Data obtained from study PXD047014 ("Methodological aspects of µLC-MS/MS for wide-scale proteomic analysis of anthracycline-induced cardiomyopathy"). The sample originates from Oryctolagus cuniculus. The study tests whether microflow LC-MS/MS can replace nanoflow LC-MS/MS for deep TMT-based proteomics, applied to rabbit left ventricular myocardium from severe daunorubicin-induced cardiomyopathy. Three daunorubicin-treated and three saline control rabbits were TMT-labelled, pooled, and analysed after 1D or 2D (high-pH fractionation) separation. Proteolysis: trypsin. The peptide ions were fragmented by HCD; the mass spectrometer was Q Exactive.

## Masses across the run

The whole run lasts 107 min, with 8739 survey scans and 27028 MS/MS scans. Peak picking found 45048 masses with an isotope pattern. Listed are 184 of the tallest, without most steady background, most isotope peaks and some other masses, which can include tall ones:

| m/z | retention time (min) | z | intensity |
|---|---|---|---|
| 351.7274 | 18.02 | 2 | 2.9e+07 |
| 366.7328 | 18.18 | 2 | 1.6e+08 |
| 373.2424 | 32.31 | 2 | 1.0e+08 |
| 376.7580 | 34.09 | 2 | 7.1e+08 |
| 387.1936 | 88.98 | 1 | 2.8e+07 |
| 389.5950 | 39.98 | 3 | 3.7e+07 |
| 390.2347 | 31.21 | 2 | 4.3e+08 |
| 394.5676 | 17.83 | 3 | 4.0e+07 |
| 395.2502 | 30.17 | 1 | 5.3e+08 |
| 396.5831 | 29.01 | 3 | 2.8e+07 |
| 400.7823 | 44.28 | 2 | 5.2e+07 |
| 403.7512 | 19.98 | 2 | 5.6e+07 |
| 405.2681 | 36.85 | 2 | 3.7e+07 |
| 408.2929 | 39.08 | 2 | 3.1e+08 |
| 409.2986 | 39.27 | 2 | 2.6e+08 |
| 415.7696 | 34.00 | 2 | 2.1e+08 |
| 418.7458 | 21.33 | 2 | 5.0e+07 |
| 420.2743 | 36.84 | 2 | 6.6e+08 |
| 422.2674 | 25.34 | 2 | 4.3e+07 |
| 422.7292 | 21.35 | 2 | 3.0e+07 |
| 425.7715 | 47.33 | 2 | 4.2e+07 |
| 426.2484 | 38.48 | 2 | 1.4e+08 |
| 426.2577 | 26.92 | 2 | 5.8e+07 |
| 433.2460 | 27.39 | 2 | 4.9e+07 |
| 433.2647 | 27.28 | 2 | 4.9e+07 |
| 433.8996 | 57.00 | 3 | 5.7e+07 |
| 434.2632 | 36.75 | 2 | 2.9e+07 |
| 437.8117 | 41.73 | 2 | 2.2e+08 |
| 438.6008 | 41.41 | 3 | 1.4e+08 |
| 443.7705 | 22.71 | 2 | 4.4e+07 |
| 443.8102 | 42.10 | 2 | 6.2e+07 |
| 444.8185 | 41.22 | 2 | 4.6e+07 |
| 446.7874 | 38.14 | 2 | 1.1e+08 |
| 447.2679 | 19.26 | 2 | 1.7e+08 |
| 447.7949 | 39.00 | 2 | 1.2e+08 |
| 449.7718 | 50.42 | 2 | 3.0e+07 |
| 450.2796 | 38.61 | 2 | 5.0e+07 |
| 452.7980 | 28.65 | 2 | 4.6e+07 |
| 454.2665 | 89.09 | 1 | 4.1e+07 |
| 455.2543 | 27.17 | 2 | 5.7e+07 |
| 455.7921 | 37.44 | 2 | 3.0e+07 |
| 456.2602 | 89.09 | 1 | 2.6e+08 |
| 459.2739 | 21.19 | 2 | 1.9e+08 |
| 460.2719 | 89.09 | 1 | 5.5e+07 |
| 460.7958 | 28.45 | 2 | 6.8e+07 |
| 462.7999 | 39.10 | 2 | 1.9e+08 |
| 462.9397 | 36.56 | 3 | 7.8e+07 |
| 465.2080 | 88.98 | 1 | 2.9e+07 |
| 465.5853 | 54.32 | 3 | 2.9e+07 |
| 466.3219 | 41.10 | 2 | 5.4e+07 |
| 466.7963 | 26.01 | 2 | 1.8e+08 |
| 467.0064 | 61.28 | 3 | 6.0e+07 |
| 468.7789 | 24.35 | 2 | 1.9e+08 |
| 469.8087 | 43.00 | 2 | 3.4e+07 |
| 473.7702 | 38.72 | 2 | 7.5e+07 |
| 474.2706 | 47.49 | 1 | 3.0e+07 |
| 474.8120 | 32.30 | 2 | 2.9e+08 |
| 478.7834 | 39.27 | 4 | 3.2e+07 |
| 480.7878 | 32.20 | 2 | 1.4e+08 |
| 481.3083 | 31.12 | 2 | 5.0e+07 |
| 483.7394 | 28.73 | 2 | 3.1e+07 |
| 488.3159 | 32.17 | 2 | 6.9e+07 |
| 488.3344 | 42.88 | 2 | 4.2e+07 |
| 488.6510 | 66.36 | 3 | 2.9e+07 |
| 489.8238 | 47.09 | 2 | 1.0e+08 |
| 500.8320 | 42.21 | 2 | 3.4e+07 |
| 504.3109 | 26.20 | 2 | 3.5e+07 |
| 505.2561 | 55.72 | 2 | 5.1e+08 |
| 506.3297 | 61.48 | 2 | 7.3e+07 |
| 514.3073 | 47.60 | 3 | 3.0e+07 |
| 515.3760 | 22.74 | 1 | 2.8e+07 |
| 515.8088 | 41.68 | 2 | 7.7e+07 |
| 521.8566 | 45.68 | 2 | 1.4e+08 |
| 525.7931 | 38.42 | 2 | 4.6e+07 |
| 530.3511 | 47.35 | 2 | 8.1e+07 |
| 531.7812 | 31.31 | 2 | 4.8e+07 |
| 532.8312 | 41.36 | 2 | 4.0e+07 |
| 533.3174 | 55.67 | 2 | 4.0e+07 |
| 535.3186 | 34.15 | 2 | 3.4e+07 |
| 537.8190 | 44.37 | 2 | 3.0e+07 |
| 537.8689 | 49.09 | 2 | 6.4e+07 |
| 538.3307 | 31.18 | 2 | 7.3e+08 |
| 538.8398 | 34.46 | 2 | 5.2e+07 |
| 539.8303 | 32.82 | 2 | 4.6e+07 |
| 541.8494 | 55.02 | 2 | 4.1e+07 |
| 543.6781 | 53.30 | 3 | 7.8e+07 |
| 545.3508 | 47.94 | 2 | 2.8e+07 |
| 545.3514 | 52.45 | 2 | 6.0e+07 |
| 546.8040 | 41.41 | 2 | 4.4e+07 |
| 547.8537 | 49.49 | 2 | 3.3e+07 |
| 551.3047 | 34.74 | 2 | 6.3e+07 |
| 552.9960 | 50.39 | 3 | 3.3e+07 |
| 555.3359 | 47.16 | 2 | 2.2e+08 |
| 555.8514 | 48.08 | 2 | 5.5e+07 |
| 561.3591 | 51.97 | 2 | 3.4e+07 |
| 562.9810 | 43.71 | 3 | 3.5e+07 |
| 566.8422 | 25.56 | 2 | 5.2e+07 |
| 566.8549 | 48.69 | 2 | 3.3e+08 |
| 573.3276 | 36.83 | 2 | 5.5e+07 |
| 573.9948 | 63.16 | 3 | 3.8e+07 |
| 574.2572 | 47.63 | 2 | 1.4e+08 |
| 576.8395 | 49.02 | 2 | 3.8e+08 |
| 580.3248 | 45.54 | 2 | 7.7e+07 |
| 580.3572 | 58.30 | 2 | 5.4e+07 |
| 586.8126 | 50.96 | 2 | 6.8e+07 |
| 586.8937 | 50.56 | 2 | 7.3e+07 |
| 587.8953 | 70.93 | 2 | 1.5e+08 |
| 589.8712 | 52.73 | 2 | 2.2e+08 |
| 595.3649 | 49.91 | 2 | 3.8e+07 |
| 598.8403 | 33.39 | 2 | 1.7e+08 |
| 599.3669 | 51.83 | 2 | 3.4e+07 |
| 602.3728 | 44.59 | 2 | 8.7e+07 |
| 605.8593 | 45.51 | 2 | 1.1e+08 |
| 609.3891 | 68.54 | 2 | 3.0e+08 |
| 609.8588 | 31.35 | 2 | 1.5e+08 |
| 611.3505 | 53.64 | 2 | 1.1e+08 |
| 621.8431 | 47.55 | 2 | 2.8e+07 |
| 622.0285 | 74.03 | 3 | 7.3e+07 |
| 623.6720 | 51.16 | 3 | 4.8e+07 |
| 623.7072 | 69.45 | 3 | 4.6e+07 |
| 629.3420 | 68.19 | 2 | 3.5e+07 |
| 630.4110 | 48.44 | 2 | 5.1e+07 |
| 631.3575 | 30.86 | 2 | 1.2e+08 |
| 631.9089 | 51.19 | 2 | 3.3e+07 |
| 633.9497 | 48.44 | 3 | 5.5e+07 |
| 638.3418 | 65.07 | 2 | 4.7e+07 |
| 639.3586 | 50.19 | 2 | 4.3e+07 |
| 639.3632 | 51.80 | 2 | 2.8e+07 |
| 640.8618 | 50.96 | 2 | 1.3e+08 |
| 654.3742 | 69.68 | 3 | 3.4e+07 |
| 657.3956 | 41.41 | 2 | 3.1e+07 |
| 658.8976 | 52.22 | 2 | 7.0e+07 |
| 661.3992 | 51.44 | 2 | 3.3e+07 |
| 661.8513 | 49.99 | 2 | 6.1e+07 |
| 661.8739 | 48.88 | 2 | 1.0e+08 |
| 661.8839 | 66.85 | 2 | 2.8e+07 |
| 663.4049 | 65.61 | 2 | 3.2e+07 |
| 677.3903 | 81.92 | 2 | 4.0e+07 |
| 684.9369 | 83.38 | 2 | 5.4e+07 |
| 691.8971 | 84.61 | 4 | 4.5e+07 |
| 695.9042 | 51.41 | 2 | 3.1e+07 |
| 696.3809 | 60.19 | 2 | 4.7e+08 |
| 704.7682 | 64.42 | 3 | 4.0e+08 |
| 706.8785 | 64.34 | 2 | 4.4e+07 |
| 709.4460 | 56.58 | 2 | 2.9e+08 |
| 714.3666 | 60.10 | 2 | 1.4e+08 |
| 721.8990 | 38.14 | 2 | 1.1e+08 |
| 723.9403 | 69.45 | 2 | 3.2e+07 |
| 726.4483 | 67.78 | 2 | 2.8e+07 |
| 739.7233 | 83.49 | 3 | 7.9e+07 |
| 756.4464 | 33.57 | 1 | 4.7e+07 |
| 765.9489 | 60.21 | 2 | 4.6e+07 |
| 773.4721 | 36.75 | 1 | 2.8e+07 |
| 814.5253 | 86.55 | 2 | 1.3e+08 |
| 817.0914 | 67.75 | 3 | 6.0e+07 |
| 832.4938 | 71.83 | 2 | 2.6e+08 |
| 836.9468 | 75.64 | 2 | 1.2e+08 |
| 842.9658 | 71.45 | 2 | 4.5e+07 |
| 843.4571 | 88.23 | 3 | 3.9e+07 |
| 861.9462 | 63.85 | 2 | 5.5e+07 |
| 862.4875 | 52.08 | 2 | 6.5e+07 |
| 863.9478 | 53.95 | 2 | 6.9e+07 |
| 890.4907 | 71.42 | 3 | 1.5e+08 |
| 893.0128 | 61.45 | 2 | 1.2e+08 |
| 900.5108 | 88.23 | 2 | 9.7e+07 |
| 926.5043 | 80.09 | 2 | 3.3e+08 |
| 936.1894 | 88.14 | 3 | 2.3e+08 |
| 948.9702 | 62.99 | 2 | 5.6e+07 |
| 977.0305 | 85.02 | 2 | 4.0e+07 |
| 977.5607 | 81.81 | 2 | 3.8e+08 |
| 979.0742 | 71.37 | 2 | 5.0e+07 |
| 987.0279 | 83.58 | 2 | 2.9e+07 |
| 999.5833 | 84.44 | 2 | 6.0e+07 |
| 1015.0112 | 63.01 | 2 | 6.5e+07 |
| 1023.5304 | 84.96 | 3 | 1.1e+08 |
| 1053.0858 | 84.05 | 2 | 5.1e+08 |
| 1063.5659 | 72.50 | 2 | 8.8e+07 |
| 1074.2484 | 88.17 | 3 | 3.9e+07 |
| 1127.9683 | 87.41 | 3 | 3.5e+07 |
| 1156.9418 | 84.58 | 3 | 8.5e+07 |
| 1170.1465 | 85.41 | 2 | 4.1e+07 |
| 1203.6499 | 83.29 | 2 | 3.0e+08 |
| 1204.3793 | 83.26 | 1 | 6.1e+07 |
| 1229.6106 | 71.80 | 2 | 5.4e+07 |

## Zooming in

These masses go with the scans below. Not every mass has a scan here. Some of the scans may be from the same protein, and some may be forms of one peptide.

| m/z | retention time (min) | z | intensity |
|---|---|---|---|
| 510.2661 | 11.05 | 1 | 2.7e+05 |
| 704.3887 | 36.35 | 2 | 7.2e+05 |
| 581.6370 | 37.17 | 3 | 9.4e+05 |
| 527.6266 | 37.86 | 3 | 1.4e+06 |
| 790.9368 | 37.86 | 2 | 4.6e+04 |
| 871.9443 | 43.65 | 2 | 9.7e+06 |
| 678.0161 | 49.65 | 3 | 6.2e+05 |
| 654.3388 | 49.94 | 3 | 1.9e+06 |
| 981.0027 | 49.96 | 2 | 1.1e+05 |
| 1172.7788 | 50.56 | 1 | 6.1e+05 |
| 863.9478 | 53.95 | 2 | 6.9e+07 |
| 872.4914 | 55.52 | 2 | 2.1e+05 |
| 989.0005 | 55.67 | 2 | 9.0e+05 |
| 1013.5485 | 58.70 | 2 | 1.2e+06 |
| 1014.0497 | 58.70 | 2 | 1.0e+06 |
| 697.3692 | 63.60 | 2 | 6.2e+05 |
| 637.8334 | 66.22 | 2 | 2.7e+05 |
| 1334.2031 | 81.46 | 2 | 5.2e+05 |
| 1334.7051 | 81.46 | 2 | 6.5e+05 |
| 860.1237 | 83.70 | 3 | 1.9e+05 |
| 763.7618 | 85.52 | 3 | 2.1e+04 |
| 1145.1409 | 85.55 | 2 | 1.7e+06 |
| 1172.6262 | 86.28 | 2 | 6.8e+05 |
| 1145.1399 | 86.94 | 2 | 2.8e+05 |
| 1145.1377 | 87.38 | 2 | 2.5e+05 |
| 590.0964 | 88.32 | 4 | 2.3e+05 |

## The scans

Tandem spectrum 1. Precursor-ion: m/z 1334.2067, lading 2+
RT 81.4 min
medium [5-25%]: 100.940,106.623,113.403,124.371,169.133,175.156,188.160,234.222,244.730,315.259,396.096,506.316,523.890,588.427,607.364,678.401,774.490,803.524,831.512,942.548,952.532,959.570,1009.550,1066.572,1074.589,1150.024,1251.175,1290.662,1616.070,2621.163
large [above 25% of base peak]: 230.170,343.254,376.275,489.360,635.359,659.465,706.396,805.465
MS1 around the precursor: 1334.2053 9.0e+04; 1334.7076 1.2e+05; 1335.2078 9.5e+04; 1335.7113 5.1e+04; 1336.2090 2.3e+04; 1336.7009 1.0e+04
Suggested sequence: [TMT6plex]-LYEAVFGGPVDSEDQGDAVLK[TMT6plex] (prob. 99%)
Source protein: ATP-dependent (S)-NAD(P)H-hydrate dehydratase (NAXD, A0A5F9DD43)
Annotation:
m/z 230.170: whole tag
m/z 315.259: a1
m/z 343.254: b1
m/z 376.275: y1
m/z 489.360: y2
m/z 506.316: b2
m/z 588.427: y3
m/z 607.364: a3
m/z 635.359: b3
m/z 659.465: y4
m/z 678.401: a4
m/z 706.396: b4
m/z 774.490: y5
m/z 805.465: b5
m/z 831.512: y6
m/z 942.548: y7-NH3
m/z 952.532: b6
m/z 959.570: y7
m/z 1009.550: b7
m/z 1066.572: b8
m/z 1074.589: y8
m/z 1290.662: y10

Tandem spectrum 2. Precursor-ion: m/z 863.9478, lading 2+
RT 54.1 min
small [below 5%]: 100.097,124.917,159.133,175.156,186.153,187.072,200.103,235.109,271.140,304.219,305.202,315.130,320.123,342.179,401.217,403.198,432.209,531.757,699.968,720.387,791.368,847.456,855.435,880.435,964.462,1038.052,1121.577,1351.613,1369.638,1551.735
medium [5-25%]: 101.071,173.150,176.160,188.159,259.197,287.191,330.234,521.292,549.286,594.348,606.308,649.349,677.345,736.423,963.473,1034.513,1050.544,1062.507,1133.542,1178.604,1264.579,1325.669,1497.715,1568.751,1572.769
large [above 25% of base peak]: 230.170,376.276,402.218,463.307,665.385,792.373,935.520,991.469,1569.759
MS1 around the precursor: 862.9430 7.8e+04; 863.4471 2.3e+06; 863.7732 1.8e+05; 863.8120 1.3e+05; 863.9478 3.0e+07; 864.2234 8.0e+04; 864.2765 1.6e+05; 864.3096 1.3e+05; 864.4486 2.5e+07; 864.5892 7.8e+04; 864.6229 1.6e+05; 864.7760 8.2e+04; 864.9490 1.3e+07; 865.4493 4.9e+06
Suggested sequence: [TMT6plex]-GDFGADAQAAMSK[TMT6plex] (prob. 99%)
Source protein: Myoglobin (MB, P02170)
Annotation:
m/z 101.071: immonium Q
m/z 187.072: int AD
m/z 200.103: int AQ
m/z 230.170: whole tag
m/z 259.197: a1
m/z 271.140: int AQA
m/z 287.191: b1
m/z 315.130: int DAQ
m/z 320.123: int DFG
m/z 342.179: int AQAA
m/z 376.276: y1
m/z 402.218: b2
m/z 463.307: y2
m/z 521.292: a3
m/z 549.286: b3
m/z 594.348: y3
m/z 606.308: b4
m/z 649.349: a5
m/z 665.385: y4
m/z 677.345: b5
m/z 736.423: y5
m/z 792.373: b6
m/z 847.456: y6-NH3
m/z 855.435: precursor-NH3++
m/z 935.520: y7
m/z 963.473: a8
m/z 991.469: b8
m/z 1034.513: a9
m/z 1050.544: y8
m/z 1062.507: b9
m/z 1121.577: y9
m/z 1133.542: b10
m/z 1178.604: y10
m/z 1264.579: b11
m/z 1325.669: y11
m/z 1351.613: b12

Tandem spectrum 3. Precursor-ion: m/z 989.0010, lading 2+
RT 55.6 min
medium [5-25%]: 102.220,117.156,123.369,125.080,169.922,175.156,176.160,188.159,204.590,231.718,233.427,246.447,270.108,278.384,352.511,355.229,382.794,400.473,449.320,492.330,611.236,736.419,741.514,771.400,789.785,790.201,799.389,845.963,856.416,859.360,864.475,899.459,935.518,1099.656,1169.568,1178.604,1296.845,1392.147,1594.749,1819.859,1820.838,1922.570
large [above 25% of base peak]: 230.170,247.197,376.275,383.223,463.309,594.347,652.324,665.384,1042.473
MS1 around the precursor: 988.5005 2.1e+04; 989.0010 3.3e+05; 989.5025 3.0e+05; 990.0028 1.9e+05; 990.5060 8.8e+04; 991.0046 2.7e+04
Compared with scan 2, the neutral mass is about 250.11 Da heavier. Recurring here: that scan's y1, y2, y3, y4, y5, y7 and y10. Moved by the same mass: that scan's b2 to 652.324 (b4 here), b3 to 799.389 (b5 here), b4 to 856.416 (b6 here), b6 to 1042.473 (b8 here).
Suggested sequence: [TMT6plex]-H[Oxidation]PGDFGADAQAAMSK[TMT6plex] (prob. 90%)
Source protein: Myoglobin (MB, P02170)
Annotation:
m/z 230.170: whole tag
m/z 270.108: int PGD
m/z 355.229: a1
m/z 376.275: y1
m/z 383.223: b1
m/z 463.309: y2
m/z 594.347: y3
m/z 652.324: b4
m/z 665.384: y4
m/z 736.419: y5
m/z 771.400: a5
m/z 799.389: b5
m/z 856.416: b6
m/z 864.475: y6
m/z 935.518: y7
m/z 1042.473: b8
m/z 1178.604: y10
m/z 1594.749: y14

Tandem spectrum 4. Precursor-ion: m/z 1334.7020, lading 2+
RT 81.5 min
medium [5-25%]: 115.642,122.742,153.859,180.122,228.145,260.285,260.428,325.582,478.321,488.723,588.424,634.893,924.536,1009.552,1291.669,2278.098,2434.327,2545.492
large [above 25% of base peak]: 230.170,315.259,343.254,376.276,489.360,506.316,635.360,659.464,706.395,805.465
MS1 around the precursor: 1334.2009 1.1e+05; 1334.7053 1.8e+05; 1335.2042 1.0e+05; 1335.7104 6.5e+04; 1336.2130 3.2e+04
Suggested sequence: [TMT6plex]-LYEAVFGGPVDSEDQGDAVLK[TMT6plex] at M+1 (prob. 95%)
Source protein: ATP-dependent (S)-NAD(P)H-hydrate dehydratase (NAXD, A0A5F9DD43)
Annotation:
m/z 230.170: whole tag
m/z 315.259: a1
m/z 343.254: b1
m/z 376.276: y1
m/z 478.321: a2
m/z 489.360: y2
m/z 506.316: b2
m/z 588.424: y3
m/z 635.360: b3
m/z 659.464: y4
m/z 706.395: b4
m/z 805.465: b5
m/z 1009.552: b7

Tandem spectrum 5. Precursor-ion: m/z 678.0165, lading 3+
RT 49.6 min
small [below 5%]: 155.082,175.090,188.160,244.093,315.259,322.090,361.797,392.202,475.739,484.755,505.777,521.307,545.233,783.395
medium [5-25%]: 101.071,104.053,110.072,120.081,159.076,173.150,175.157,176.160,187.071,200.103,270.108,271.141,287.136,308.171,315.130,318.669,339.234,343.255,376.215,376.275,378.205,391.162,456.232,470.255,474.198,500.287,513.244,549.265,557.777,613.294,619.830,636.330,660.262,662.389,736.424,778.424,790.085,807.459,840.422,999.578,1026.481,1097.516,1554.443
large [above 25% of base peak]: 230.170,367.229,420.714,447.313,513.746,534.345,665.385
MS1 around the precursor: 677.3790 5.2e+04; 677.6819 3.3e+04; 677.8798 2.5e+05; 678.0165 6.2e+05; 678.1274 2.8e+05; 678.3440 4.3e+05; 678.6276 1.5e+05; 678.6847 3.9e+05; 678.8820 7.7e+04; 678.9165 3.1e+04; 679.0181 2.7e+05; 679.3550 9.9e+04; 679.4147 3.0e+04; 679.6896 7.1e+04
Suggested sequence: [TMT6plex]-HPGDFGADAQAAMSK[TMT6plex]A (prob. 99%)
Source protein: Myoglobin (MB, P02170)
Annotation:
m/z 101.071: immonium Q
m/z 104.053: immonium M
m/z 110.072: immonium H
m/z 120.081: immonium F
m/z 155.082: int PG
m/z 159.076: int AD-CO
m/z 187.071: int AD
m/z 200.103: int AQ
m/z 230.170: whole tag
m/z 244.093: int GAD
m/z 270.108: int PGD
m/z 271.141: int AQA
m/z 315.130: int DAQ
m/z 318.669: b4++
m/z 339.234: a1
m/z 367.229: b1
m/z 391.162: int DFGA
m/z 392.202: b5++
m/z 420.714: b6++
m/z 447.313: y2
m/z 456.232: b7++
m/z 474.198: int PGDFG
m/z 513.746: b8++
m/z 521.307: b3
m/z 534.345: y3
m/z 545.233: int PGDFGA
m/z 549.265: b9++
m/z 613.294: b10++
m/z 636.330: b4
m/z 665.385: y4
m/z 736.424: y5
m/z 783.395: b5
m/z 807.459: y6
m/z 840.422: b6
m/z 1026.481: b8
m/z 1097.516: b9

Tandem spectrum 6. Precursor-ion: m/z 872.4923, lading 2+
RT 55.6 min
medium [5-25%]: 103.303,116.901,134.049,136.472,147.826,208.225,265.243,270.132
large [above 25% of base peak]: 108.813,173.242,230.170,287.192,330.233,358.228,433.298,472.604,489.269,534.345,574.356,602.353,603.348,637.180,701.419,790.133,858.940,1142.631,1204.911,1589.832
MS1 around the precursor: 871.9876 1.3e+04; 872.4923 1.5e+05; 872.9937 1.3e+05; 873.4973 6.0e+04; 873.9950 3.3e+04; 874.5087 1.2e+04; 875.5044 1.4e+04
Suggested sequence: [TMT6plex]-GAMIVYTSGTTGK[TMT6plex] (prob. 99%)
Source protein: AMP-dependent synthetase/ligase domain-containing protein (U3KP64)
Annotation:
m/z 230.170: whole tag
m/z 287.192: b1
m/z 330.233: a2
m/z 358.228: b2
m/z 433.298: y2
m/z 489.269: b3
m/z 534.345: y3
m/z 574.356: a4
m/z 602.353: b4
m/z 701.419: b5
m/z 1142.631: y9

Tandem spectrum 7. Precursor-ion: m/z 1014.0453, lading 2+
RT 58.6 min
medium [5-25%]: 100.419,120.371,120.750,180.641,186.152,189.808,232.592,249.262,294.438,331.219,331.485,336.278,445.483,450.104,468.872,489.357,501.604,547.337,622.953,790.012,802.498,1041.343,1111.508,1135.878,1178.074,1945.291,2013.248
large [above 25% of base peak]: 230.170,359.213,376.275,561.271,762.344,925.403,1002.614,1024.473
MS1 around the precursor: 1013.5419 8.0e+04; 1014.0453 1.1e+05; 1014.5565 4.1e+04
Suggested sequence: [TMT6plex]-ESDNSYVSLNAQLK[TMT6plex] at M+1 (prob. 99%)
Source protein: C-reactive protein (CRP, P02742)
Annotation:
m/z 230.170: whole tag
m/z 331.219: a1
m/z 359.213: b1
m/z 376.275: y1
m/z 489.357: y2
m/z 561.271: b3
m/z 762.344: b5
m/z 802.498: y5
m/z 925.403: b6
m/z 1002.614: y7
m/z 1024.473: b7
m/z 1111.508: b8

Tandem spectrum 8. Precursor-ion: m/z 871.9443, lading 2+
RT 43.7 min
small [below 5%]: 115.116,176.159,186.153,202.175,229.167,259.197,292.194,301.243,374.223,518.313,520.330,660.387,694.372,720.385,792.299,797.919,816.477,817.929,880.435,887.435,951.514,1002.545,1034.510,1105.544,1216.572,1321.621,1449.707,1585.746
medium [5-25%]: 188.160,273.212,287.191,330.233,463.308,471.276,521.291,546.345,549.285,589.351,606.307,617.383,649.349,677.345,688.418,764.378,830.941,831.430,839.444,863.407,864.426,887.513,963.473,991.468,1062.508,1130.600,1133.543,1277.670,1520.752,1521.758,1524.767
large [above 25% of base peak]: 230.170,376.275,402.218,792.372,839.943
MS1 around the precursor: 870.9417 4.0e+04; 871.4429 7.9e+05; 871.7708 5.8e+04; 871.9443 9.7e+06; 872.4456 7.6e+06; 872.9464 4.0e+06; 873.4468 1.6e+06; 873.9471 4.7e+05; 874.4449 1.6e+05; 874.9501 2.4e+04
Against scan 2, the neutral mass is about 15.99 Da heavier. Recurring here: scan 2's b4, b5, b6, b8, b9, b10, y1 and y2. Shifted by that mass: scan 2's y7 to 951.514.
Suggested sequence: [TMT6plex]-GDFGADAQAAM[Oxidation]SK[TMT6plex] (prob. 99%)
Source protein: Myoglobin (MB, P02170)
Annotation:
m/z 230.170: whole tag
m/z 259.197: a1
m/z 287.191: b1
m/z 374.223: a2
m/z 376.275: y1
m/z 402.218: b2
m/z 463.308: y2
m/z 521.291: a3
m/z 546.345: y3-CH4SO
m/z 549.285: b3
m/z 606.307: b4
m/z 617.383: y4-CH4SO
m/z 649.349: a5
m/z 677.345: b5
m/z 688.418: y5-CH4SO
m/z 764.378: a6
m/z 792.372: b6
m/z 816.477: y6-CH4SO
m/z 839.943: precursor-CH4SO++
m/z 863.407: b7
m/z 887.513: y7-CH4SO
m/z 951.514: y7
m/z 963.473: a8
m/z 991.468: b8
m/z 1002.545: y8-CH4SO
m/z 1034.510: a9
m/z 1062.508: b9
m/z 1105.544: a10
m/z 1130.600: y10-CH4SO
m/z 1133.543: b10
m/z 1216.572: b11-CH4SO
m/z 1277.670: y11-CH4SO

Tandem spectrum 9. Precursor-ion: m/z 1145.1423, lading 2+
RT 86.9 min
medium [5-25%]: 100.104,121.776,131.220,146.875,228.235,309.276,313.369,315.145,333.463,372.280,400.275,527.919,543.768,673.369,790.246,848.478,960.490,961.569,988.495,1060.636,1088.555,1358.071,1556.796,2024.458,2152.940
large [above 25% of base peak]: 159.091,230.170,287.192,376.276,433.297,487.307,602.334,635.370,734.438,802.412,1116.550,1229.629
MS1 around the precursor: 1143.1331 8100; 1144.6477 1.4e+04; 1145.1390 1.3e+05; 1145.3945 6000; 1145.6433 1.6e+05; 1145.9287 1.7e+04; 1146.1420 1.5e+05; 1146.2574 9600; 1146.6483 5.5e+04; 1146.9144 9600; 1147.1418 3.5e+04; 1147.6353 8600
Suggested sequence: [TMT6plex]-GLSDAEWQLVLNVW[Oxidation]GK[TMT6plex] (prob. 90%)
Source protein: Myoglobin (MB, P02170)
Annotation:
m/z 159.091: immonium W
m/z 230.170: whole tag
m/z 287.192: b1
m/z 315.145: int WQ
m/z 372.280: a2
m/z 376.276: y1
m/z 400.275: b2
m/z 433.297: y2
m/z 487.307: b3
m/z 602.334: b4
m/z 635.370: y3
m/z 673.369: b5
m/z 734.438: y4
m/z 802.412: b6
m/z 848.478: y5
m/z 961.569: y6
m/z 988.495: b7
m/z 1060.636: y7
m/z 1088.555: a8
m/z 1116.550: b8
m/z 1229.629: b9

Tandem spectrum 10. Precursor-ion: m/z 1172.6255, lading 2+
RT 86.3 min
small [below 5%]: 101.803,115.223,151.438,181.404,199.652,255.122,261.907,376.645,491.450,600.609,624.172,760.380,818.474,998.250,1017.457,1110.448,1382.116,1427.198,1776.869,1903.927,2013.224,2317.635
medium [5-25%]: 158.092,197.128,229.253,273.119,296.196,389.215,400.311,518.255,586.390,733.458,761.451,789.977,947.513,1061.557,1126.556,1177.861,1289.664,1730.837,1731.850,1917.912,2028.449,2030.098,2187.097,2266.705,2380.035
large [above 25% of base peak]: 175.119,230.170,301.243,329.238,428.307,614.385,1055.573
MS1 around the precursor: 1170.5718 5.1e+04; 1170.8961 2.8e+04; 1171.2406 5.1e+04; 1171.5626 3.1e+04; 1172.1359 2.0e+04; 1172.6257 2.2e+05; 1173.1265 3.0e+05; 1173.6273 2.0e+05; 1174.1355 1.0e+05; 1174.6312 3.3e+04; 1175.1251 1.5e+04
Suggested sequence: [TMT6plex]-VVWFGENLDPVVLEEVDR (prob. 99%)
Source protein: NAD-dependent protein deacylase sirtuin-5, mitochondrial (SIRT5, A0A5F9CZ57)
Annotation:
m/z 158.092: y1-NH3
m/z 175.119: y1
m/z 197.128: int PV
m/z 230.170: whole tag
m/z 273.119: y2-NH3
m/z 296.196: int PVV
m/z 301.243: a1
m/z 329.238: b1
m/z 389.215: y3
m/z 400.311: a2
m/z 428.307: b2
m/z 518.255: y4
m/z 586.390: a3
m/z 614.385: b3
m/z 733.458: a4
m/z 760.380: y6
m/z 761.451: b4
m/z 818.474: b5
m/z 947.513: b6
m/z 1055.573: y9
m/z 1061.557: b7
m/z 1289.664: b9
m/z 1730.837: y15
m/z 1731.850: y15 iso1

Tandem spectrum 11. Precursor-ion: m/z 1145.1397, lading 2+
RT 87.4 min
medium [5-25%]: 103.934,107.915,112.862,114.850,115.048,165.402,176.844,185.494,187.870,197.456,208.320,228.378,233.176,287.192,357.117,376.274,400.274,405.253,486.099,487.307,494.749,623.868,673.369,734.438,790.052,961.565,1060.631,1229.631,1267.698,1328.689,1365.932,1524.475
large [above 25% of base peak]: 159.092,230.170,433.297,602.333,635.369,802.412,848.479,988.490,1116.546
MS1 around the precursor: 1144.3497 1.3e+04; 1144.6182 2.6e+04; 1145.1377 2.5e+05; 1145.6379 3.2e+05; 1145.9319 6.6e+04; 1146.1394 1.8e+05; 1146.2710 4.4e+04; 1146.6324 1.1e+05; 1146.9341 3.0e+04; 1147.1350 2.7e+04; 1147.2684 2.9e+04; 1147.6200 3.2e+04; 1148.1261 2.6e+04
Same precursor as scan 9 and at about the same time. Shared peaks include scan 9's b9, y1, y2, y3, y4, y5, y6 and y7.
Suggested sequence: [TMT6plex]-GLSDAEWQLVLNVW[Oxidation]GK[TMT6plex] (prob. 90%)
Source protein: Myoglobin (MB, P02170)
Annotation:
m/z 159.092: immonium W
m/z 230.170: whole tag
m/z 287.192: b1
m/z 376.274: y1
m/z 400.274: b2
m/z 433.297: y2
m/z 487.307: b3
m/z 602.333: b4
m/z 635.369: y3
m/z 673.369: b5
m/z 734.438: y4
m/z 802.412: b6
m/z 848.479: y5
m/z 961.565: y6
m/z 988.490: b7
m/z 1060.631: y7
m/z 1116.546: b8
m/z 1229.631: b9
m/z 1328.689: b10

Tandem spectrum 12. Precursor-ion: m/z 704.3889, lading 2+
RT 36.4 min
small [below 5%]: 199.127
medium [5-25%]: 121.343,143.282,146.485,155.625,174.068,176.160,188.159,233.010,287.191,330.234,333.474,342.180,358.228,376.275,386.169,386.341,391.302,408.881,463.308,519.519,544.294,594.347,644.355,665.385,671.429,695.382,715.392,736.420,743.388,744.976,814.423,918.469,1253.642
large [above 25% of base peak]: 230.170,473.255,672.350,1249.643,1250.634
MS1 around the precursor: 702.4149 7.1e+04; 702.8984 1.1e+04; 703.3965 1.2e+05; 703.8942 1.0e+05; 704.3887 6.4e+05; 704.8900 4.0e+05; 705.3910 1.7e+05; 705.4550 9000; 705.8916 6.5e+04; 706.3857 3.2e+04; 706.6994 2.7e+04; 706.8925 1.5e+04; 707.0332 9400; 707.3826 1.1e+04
Compared with scan 2, the neutral mass is about 319.12 Da lighter. The peaks in common include that scan's b1, y1, y2, y3, y4 and y5. Moved by the same mass: that scan's b5 to 358.228 (b2 here), b6 to 473.255 (b3 here), b8 to 672.350 (b5 here), b9 to 743.388 (b6 here), b10 to 814.423 (b7 here).
Suggested sequence: [TMT6plex]-GADAQAAMSK[TMT6plex] (prob. 99%)
Source protein: Myoglobin (MB, P02170)
Annotation:
m/z 230.170: whole tag
m/z 287.191: b1
m/z 330.234: a2
m/z 342.180: int AQAA
m/z 358.228: b2
m/z 376.275: y1
m/z 386.169: int ADAQ
m/z 463.308: y2
m/z 473.255: b3
m/z 544.294: b4
m/z 594.347: y3
m/z 644.355: a5
m/z 665.385: y4
m/z 672.350: b5
m/z 695.382: precursor-H2O++
m/z 715.392: a6
m/z 736.420: y5
m/z 743.388: b6
m/z 814.423: b7

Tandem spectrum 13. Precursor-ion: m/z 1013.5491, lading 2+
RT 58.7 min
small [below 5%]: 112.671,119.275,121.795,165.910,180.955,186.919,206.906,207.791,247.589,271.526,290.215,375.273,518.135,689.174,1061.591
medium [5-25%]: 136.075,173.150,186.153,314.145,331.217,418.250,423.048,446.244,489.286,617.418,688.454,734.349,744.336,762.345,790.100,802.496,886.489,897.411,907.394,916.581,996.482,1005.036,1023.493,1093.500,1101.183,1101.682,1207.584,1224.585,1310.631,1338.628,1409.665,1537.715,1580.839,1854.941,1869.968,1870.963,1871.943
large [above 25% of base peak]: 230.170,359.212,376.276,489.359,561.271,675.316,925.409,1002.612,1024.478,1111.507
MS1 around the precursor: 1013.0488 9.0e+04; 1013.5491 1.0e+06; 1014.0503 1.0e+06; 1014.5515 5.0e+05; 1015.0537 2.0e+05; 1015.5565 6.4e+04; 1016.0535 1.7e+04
Suggested sequence: [TMT6plex]-ESDNSYVSLNAQLK[TMT6plex] (prob. 99%)
Source protein: C-reactive protein (CRP, P02742)
Annotation:
m/z 136.075: immonium Y
m/z 230.170: whole tag
m/z 314.145: int NAQ
m/z 331.217: a1
m/z 359.212: b1
m/z 376.276: y1
m/z 418.250: a2
m/z 446.244: b2
m/z 489.359: y2
m/z 561.271: b3
m/z 617.418: y3
m/z 675.316: b4
m/z 688.454: y4
m/z 734.349: a5
m/z 744.336: b5-H2O
m/z 762.345: b5
m/z 802.496: y5
m/z 897.411: a6
m/z 907.394: b6-H2O
m/z 925.409: b6
m/z 996.482: a7
m/z 1002.612: y7
m/z 1005.036: precursor-NH3++
m/z 1024.478: b7
m/z 1093.500: b8-H2O
m/z 1101.682: y8
m/z 1111.507: b8
m/z 1224.585: b9
m/z 1338.628: b10
m/z 1409.665: b11
m/z 1580.839: y12

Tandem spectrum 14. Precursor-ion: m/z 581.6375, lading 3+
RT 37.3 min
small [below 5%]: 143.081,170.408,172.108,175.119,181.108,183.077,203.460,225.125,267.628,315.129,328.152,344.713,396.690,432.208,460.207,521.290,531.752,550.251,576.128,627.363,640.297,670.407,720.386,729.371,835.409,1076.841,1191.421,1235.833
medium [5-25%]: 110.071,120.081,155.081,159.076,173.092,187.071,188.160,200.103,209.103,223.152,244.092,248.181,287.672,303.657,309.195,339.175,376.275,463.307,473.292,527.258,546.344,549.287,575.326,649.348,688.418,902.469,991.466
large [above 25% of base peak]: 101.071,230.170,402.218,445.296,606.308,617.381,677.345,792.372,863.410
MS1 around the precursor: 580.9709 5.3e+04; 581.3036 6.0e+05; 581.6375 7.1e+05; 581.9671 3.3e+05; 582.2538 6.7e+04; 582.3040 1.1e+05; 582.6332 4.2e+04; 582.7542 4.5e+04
Same neutral mass as scan 8, at another charge, but 6 min earlier. Shared peaks include scan 8's b3, b4, b5, b6, b7, b8, y1 and y2.
Suggested sequence: [TMT6plex]-GDFGADAQAAM[Oxidation]SK[TMT6plex] (prob. 90%)
Source protein: Myoglobin (MB, P02170)
Annotation:
m/z 101.071: immonium Q
m/z 120.081: immonium F
m/z 143.081: int AA
m/z 159.076: int AD-CO
m/z 172.108: int AQ-CO
m/z 187.071: int AD
m/z 200.103: int AQ
m/z 223.152: y2-H2O++
m/z 230.170: whole tag
m/z 244.092: int GAD
m/z 315.129: int DAQ
m/z 376.275: y1
m/z 402.218: b2
m/z 445.296: y2-H2O
m/z 463.307: y2
m/z 521.290: a3
m/z 546.344: y3-CH4SO
m/z 549.287: b3
m/z 606.308: b4
m/z 617.381: y4-CH4SO
m/z 649.348: a5
m/z 677.345: b5
m/z 688.418: y5-CH4SO
m/z 792.372: b6
m/z 835.409: a7
m/z 863.410: b7
m/z 991.466: b8

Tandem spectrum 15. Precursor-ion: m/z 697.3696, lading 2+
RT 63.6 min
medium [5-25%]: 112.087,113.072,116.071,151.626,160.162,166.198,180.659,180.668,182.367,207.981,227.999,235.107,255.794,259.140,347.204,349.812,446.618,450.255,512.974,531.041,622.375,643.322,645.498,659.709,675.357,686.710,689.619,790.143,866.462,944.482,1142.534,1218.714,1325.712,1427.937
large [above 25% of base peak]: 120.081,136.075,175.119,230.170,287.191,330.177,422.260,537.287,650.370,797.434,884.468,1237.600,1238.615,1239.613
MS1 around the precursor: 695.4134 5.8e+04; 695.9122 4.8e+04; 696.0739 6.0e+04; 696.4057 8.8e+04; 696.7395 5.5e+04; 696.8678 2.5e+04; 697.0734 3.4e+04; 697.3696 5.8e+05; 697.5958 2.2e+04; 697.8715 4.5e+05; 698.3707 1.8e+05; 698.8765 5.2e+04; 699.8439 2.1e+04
Suggested sequence: [TMT6plex]-GYSIFSYATR (prob. 99%)
Source protein: C-reactive protein (CRP, P02742)
Annotation:
m/z 112.087: immonium R-NH3
m/z 120.081: immonium F
m/z 136.075: immonium Y
m/z 175.119: y1
m/z 230.170: whole tag
m/z 235.107: int FS
m/z 259.140: y2-NH3
m/z 287.191: b1
m/z 330.177: y3-NH3
m/z 347.204: y3
m/z 422.260: a2
m/z 450.255: b2
m/z 537.287: b3
m/z 622.375: a4
m/z 650.370: b4
m/z 797.434: b5
m/z 866.462: b6-H2O
m/z 884.468: b6
m/z 944.482: y8

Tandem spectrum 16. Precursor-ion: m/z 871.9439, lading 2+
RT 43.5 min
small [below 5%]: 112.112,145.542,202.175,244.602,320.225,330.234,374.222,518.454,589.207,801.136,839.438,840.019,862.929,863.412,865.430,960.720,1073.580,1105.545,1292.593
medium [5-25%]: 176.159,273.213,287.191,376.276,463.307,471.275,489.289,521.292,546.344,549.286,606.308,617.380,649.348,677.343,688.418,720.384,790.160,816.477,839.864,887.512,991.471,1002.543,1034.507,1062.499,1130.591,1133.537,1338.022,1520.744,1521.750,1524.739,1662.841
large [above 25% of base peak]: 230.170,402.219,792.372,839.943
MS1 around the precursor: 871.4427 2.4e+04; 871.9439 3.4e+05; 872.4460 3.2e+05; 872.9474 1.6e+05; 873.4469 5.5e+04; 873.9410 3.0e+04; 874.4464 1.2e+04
The same precursor as scan 8 and at about the same time. Recurring here: scan 8's b5, b6, b7, b8, b9, b10, y1 and y2.
Suggested sequence: [TMT6plex]-GDFGADAQAAM[Oxidation]SK[TMT6plex] (prob. 99%)
Source protein: Myoglobin (MB, P02170)
Annotation:
m/z 230.170: whole tag
m/z 287.191: b1
m/z 374.222: a2
m/z 376.276: y1
m/z 402.219: b2
m/z 463.307: y2
m/z 521.292: a3
m/z 546.344: y3-CH4SO
m/z 549.286: b3
m/z 606.308: b4
m/z 617.380: y4-CH4SO
m/z 649.348: a5
m/z 677.343: b5
m/z 688.418: y5-CH4SO
m/z 792.372: b6
m/z 816.477: y6-CH4SO
m/z 839.943: precursor-CH4SO++
m/z 862.929: precursor-H2O++
m/z 863.412: b7
m/z 887.512: y7-CH4SO
m/z 991.471: b8
m/z 1002.543: y8-CH4SO
m/z 1034.507: a9
m/z 1062.499: b9
m/z 1073.580: y9-CH4SO
m/z 1105.545: a10
m/z 1133.537: b10

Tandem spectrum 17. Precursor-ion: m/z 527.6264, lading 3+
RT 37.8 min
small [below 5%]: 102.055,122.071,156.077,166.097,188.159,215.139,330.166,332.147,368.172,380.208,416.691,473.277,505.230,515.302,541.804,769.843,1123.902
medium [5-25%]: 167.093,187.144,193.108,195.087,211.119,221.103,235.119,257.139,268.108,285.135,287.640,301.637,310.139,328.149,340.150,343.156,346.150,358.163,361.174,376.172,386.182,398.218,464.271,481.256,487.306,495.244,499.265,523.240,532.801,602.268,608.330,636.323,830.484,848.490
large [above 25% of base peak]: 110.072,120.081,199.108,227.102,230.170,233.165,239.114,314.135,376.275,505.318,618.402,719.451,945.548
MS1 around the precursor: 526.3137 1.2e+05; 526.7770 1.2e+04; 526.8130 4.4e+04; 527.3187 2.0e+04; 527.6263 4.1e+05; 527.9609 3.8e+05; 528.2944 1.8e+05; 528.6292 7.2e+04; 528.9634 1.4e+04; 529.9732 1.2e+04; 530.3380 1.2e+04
Suggested sequence: LFHTHPETLEK[TMT6plex] (prob. 99%)
Source protein: Myoglobin (MB, P02170)
Annotation:
m/z 102.055: immonium E
m/z 110.072: immonium H
m/z 120.081: immonium F
m/z 187.144: int TL-CO
m/z 199.108: int PE-CO
m/z 211.119: int HT-CO
m/z 215.139: int TL
m/z 221.103: int HT-H2O
m/z 227.102: int PE
m/z 230.170: whole tag
m/z 233.165: a2
m/z 235.119: int HP
m/z 239.114: int HT
m/z 257.139: int FH-CO
m/z 285.135: int FH
m/z 310.139: int PET-H2O
m/z 328.149: int PET
m/z 358.163: int HTH-H2O
m/z 368.172: int FHT-H2O
m/z 376.172: int HTH
m/z 376.275: y1
m/z 380.208: b3-H2O
m/z 386.182: int FHT
m/z 398.218: b3
m/z 464.271: y6-H2O++
m/z 473.277: y6++
m/z 481.256: b4-H2O
m/z 487.306: y2-H2O
m/z 499.265: b4
m/z 505.318: y2
m/z 523.240: int FHTH
m/z 532.801: y7-H2O++
m/z 541.804: y7++
m/z 608.330: a5
m/z 618.402: y3
m/z 636.323: b5
m/z 719.451: y4
m/z 830.484: y5-H2O
m/z 848.490: y5
m/z 945.548: y6

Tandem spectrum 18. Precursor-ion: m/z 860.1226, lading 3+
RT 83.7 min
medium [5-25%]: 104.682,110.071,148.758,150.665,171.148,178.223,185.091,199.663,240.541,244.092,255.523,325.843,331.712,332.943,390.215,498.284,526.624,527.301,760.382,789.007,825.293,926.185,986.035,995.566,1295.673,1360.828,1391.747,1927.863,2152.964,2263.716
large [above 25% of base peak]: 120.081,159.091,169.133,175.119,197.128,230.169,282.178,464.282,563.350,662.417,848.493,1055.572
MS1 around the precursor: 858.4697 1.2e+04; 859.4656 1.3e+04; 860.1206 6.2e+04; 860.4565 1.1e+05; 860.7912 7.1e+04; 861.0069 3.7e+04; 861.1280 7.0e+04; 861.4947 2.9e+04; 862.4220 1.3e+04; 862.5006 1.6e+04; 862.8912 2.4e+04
Against scan 10, this peptide measures about 234.11 Da heavier. Recurring here: that scan's y1, y6 and y9. Moved by the same mass: that scan's b1 to 563.350 (b3 here), b2 to 662.417 (b4 here), b3 to 848.493 (b5 here), b4 to 995.566 (b6 here), b7 to 1295.673 (b9 here).
Suggested sequence: [TMT6plex]-PHVVWFGENLDPVVLEEVDR (prob. 90%)
Source protein: NAD-dependent protein deacylase sirtuin-5, mitochondrial (SIRT5, A0A5F9CZ57)
Annotation:
m/z 110.071: immonium H
m/z 120.081: immonium F
m/z 159.091: immonium W
m/z 169.133: int PV-CO
m/z 175.119: y1
m/z 197.128: int PV
m/z 230.169: whole tag
m/z 244.092: int EN
m/z 282.178: b3++
m/z 331.712: b4++
m/z 464.282: b2
m/z 498.284: b6++
m/z 563.350: b3
m/z 662.417: b4
m/z 760.382: y6
m/z 848.493: b5
m/z 995.566: b6
m/z 1055.572: y9
m/z 1295.673: b9

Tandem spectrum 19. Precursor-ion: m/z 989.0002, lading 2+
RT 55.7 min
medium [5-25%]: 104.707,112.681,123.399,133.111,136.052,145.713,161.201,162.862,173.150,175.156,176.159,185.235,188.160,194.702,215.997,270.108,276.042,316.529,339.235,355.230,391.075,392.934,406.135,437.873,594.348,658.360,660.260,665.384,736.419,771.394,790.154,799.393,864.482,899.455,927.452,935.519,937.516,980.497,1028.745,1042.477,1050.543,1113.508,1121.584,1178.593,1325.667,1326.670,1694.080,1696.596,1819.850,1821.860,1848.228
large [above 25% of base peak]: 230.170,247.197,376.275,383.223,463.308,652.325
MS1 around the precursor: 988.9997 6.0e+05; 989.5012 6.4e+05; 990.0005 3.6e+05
Same precursor as scan 3 and at about the same time. Recurring here: scan 3's y1, y2, y3, y4, y5, y6, y7 and y10.
Suggested sequence: [TMT6plex]-H[Oxidation]PGDFGADAQAAMSK[TMT6plex] (prob. 65%) or [TMT6plex]-HP[Oxidation]GDFGADAQAAMSK[TMT6plex] (prob. 10%)
Source protein: Myoglobin (MB, P02170), if the peptide is right
Annotation (top candidate):
m/z 230.170: whole tag
m/z 270.108: int PGD
m/z 355.230: a1
m/z 376.275: y1
m/z 383.223: b1
m/z 463.308: y2
m/z 594.348: y3
m/z 652.325: b4
m/z 665.384: y4
m/z 736.419: y5
m/z 771.394: a5
m/z 799.393: b5
m/z 864.482: y6
m/z 899.455: a7
m/z 927.452: b7
m/z 935.519: y7
m/z 1042.477: b8
m/z 1050.543: y8
m/z 1113.508: b9
m/z 1121.584: y9
m/z 1178.593: y10
m/z 1325.667: y11
m/z 1326.670: y11 iso1

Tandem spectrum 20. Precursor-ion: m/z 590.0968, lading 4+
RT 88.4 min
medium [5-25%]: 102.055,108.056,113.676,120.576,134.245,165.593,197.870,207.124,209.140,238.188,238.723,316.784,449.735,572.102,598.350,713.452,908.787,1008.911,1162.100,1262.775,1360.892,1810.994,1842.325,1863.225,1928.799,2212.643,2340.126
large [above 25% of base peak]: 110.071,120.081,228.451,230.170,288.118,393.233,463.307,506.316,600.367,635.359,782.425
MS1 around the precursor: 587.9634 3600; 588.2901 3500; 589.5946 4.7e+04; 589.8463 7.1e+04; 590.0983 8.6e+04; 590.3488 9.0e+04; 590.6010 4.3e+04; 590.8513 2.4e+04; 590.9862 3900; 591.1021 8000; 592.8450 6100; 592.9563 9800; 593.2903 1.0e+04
Suggested sequence: [TMT6plex]-YLEFISEAIIHVLHSK[TMT6plex] (prob. 90%)
Source protein: Myoglobin (MB, P02170)
Annotation:
m/z 102.055: immonium E
m/z 110.071: immonium H
m/z 120.081: immonium F
m/z 230.170: whole tag
m/z 288.118: int SEA
m/z 393.233: b1
m/z 463.307: y2
m/z 506.316: b2
m/z 600.367: y3
m/z 635.359: b3
m/z 713.452: y4
m/z 782.425: b4

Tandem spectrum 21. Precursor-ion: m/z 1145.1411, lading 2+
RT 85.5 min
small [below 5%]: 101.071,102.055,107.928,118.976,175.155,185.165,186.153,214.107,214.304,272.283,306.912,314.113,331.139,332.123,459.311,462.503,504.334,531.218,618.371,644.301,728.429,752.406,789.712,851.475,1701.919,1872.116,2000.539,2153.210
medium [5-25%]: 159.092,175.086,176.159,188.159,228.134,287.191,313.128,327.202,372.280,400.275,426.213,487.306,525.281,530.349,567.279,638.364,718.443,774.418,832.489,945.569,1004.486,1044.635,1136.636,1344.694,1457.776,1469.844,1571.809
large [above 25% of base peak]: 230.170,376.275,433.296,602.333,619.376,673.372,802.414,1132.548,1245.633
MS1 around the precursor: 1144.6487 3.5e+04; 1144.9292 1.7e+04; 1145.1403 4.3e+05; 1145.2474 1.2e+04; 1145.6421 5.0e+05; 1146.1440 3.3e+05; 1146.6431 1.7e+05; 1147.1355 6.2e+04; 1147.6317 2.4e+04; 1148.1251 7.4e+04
The same precursor as scan 9. A modification may sit on another residue here, which would move the fragments between the two sites. Shared peaks include scan 9's b1, b2, b3, b4, b5, b6, y1 and y2.
Suggested sequence: [TMT6plex]-GLSDAEW[Oxidation]QLVLNVWGK[TMT6plex] (prob. 90%)
Source protein: Myoglobin (MB, P02170)
Annotation:
m/z 101.071: immonium Q
m/z 102.055: immonium E
m/z 159.092: immonium W
m/z 228.134: int LN
m/z 230.170: whole tag
m/z 287.191: b1
m/z 314.113: int EW[Oxidation]-H2O
m/z 327.202: int VLN
m/z 331.139: int W[Oxidation]Q
m/z 332.123: int EW[Oxidation]
m/z 372.280: a2
m/z 376.275: y1
m/z 400.275: b2
m/z 433.296: y2
m/z 459.311: a3
m/z 487.306: b3
m/z 531.218: int AEW[Oxidation]Q
m/z 602.333: b4
m/z 619.376: y3
m/z 673.372: b5
m/z 718.443: y4
m/z 774.418: a6
m/z 802.414: b6
m/z 832.489: y5
m/z 945.569: y6
m/z 1004.486: b7
m/z 1044.635: y7
m/z 1132.548: b8
m/z 1245.633: b9
m/z 1344.694: b10
m/z 1457.776: b11

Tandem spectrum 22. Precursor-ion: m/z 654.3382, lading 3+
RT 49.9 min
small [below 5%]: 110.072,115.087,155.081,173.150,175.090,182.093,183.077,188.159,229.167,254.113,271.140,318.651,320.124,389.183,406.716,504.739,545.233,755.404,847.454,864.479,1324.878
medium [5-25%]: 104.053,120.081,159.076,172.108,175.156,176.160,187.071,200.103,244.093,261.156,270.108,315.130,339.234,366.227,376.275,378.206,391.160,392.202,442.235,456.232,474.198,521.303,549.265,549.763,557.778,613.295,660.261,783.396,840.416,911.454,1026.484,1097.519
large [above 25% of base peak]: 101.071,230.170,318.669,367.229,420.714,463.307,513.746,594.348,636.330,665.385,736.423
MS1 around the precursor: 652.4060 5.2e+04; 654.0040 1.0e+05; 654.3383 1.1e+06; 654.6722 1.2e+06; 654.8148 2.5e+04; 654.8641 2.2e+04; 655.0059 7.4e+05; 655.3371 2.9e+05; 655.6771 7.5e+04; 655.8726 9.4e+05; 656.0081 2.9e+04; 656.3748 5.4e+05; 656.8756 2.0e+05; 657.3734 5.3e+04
Compared with scan 3, this peptide measures about 15.99 Da lighter. Recurring here: that scan's y1, y2, y3, y4, y5 and y6. Moved by the same mass: scan 3's b1 to 367.229, b4 to 636.330, b5 to 783.396, b6 to 840.416, b8 to 1026.484.
Suggested sequence: [TMT6plex]-HPGDFGADAQAAMSK[TMT6plex] (prob. 99%)
Source protein: Myoglobin (MB, P02170)
Annotation:
m/z 101.071: immonium Q
m/z 104.053: immonium M
m/z 110.072: immonium H
m/z 120.081: immonium F
m/z 155.081: int PG
m/z 159.076: int AD-CO
m/z 172.108: int AQ-CO
m/z 187.071: int AD
m/z 200.103: int AQ
m/z 230.170: whole tag
m/z 244.093: int GAD
m/z 261.156: b3++
m/z 270.108: int PGD
m/z 271.140: int AQA
m/z 315.130: int DAQ
m/z 318.669: b4++
m/z 320.124: int GDF
m/z 339.234: a1
m/z 367.229: b1
m/z 376.275: y1
m/z 391.160: int DFGA
m/z 392.202: b5++
m/z 420.714: b6++
m/z 456.232: b7++
m/z 463.307: y2
m/z 474.198: int PGDFG
m/z 504.739: b8-H2O++
m/z 513.746: b8++
m/z 521.303: b3
m/z 545.233: int PGDFGA
m/z 549.265: b9++
m/z 594.348: y3
m/z 613.295: b10++
m/z 636.330: b4
m/z 665.385: y4
m/z 736.423: y5
m/z 755.404: a5
m/z 783.396: b5
m/z 840.416: b6
m/z 847.454: y6-NH3
m/z 864.479: y6
m/z 911.454: b7
m/z 1026.484: b8
m/z 1097.519: b9

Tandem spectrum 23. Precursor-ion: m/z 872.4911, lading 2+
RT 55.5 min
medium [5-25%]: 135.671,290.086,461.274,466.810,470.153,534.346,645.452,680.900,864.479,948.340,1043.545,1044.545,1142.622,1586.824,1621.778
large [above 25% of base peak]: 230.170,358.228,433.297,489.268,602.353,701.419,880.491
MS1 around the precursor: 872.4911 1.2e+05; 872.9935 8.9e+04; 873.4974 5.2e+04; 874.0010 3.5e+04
The same precursor as scan 6 and at about the same time. Recurring here: that scan's b2, b3, b4, b5, y2, y3 and y9.
Suggested sequence: [TMT6plex]-GAMIVYTSGTTGK[TMT6plex] (prob. 99%)
Source protein: AMP-dependent synthetase/ligase domain-containing protein (U3KP64)
Annotation:
m/z 230.170: whole tag
m/z 358.228: b2
m/z 433.297: y2
m/z 461.274: a3
m/z 489.268: b3
m/z 534.346: y3
m/z 602.353: b4
m/z 701.419: b5
m/z 864.479: b6
m/z 880.491: y7
m/z 1043.545: y8
m/z 1044.545: y8 iso1
m/z 1142.622: y9

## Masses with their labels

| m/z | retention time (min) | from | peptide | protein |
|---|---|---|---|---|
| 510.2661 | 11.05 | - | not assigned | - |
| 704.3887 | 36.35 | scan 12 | [TMT6plex]-GADAQAAMSK[TMT6plex] | MB |
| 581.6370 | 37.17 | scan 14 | [TMT6plex]-GDFGADAQAAM[Oxidation]SK[TMT6plex] | MB |
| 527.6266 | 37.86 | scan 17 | LFHTHPETLEK[TMT6plex] | MB |
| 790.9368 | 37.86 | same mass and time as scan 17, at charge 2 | LFHTHPETLEK[TMT6plex] | MB |
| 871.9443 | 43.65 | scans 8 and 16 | [TMT6plex]-GDFGADAQAAM[Oxidation]SK[TMT6plex] | MB |
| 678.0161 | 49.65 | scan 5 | [TMT6plex]-HPGDFGADAQAAMSK[TMT6plex]A | MB |
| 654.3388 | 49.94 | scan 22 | [TMT6plex]-HPGDFGADAQAAMSK[TMT6plex] | MB |
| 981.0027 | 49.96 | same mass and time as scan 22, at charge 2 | [TMT6plex]-HPGDFGADAQAAMSK[TMT6plex] | MB |
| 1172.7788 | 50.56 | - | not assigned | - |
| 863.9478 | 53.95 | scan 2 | [TMT6plex]-GDFGADAQAAMSK[TMT6plex] | MB |
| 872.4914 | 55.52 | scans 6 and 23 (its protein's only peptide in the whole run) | [TMT6plex]-GAMIVYTSGTTGK[TMT6plex] | AMP-dependent synthetase/ligase domain-containing protein (U3KP64) (rests on one peptide) |
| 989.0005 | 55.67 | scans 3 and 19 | [TMT6plex]-H[Oxidation]PGDFGADAQAAMSK[TMT6plex] | MB |
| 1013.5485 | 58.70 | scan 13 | [TMT6plex]-ESDNSYVSLNAQLK[TMT6plex] | CRP |
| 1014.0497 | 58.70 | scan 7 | [TMT6plex]-ESDNSYVSLNAQLK[TMT6plex] at M+1 | CRP |
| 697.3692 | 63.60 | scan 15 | [TMT6plex]-GYSIFSYATR | CRP |
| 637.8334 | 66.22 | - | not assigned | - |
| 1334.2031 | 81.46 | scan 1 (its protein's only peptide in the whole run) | [TMT6plex]-LYEAVFGGPVDSEDQGDAVLK[TMT6plex] | NAXD (rests on one peptide) |
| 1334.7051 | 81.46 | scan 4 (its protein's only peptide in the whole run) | [TMT6plex]-LYEAVFGGPVDSEDQGDAVLK[TMT6plex] at M+1 | NAXD (rests on one peptide) |
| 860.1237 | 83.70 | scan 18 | [TMT6plex]-PHVVWFGENLDPVVLEEVDR | SIRT5 |
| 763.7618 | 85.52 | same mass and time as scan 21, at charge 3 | [TMT6plex]-GLSDAEW[Oxidation]QLVLNVWGK[TMT6plex] | MB |
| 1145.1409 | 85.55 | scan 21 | [TMT6plex]-GLSDAEW[Oxidation]QLVLNVWGK[TMT6plex] | MB |
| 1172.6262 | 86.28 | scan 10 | [TMT6plex]-VVWFGENLDPVVLEEVDR | SIRT5 |
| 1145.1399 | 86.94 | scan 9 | [TMT6plex]-GLSDAEWQLVLNVW[Oxidation]GK[TMT6plex] | MB |
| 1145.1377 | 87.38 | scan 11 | [TMT6plex]-GLSDAEWQLVLNVW[Oxidation]GK[TMT6plex] | MB |
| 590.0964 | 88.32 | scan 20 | [TMT6plex]-YLEFISEAIIHVLHSK[TMT6plex] | MB |

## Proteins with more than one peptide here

- Scans 2, 3, 5, 8, 9, 11, 12, 14, 16, 17, 20, 21 and 22: 7 peptides of Myoglobin (MB, P02170). These scans cover residues 2-17, 33-43 and 104-135 of its 154 residues. Scan 19 may belong here too.
- Scans 7, 13 and 15: 2 peptides of C-reactive protein (CRP, P02742). These scans cover residues 33-46 and 67-76 of its 225 residues.
- Scans 10 and 18: 2 peptides of NAD-dependent protein deacylase sirtuin-5, mitochondrial (SIRT5, A0A5F9CZ57). These scans cover residues 218-237 of its 429 residues.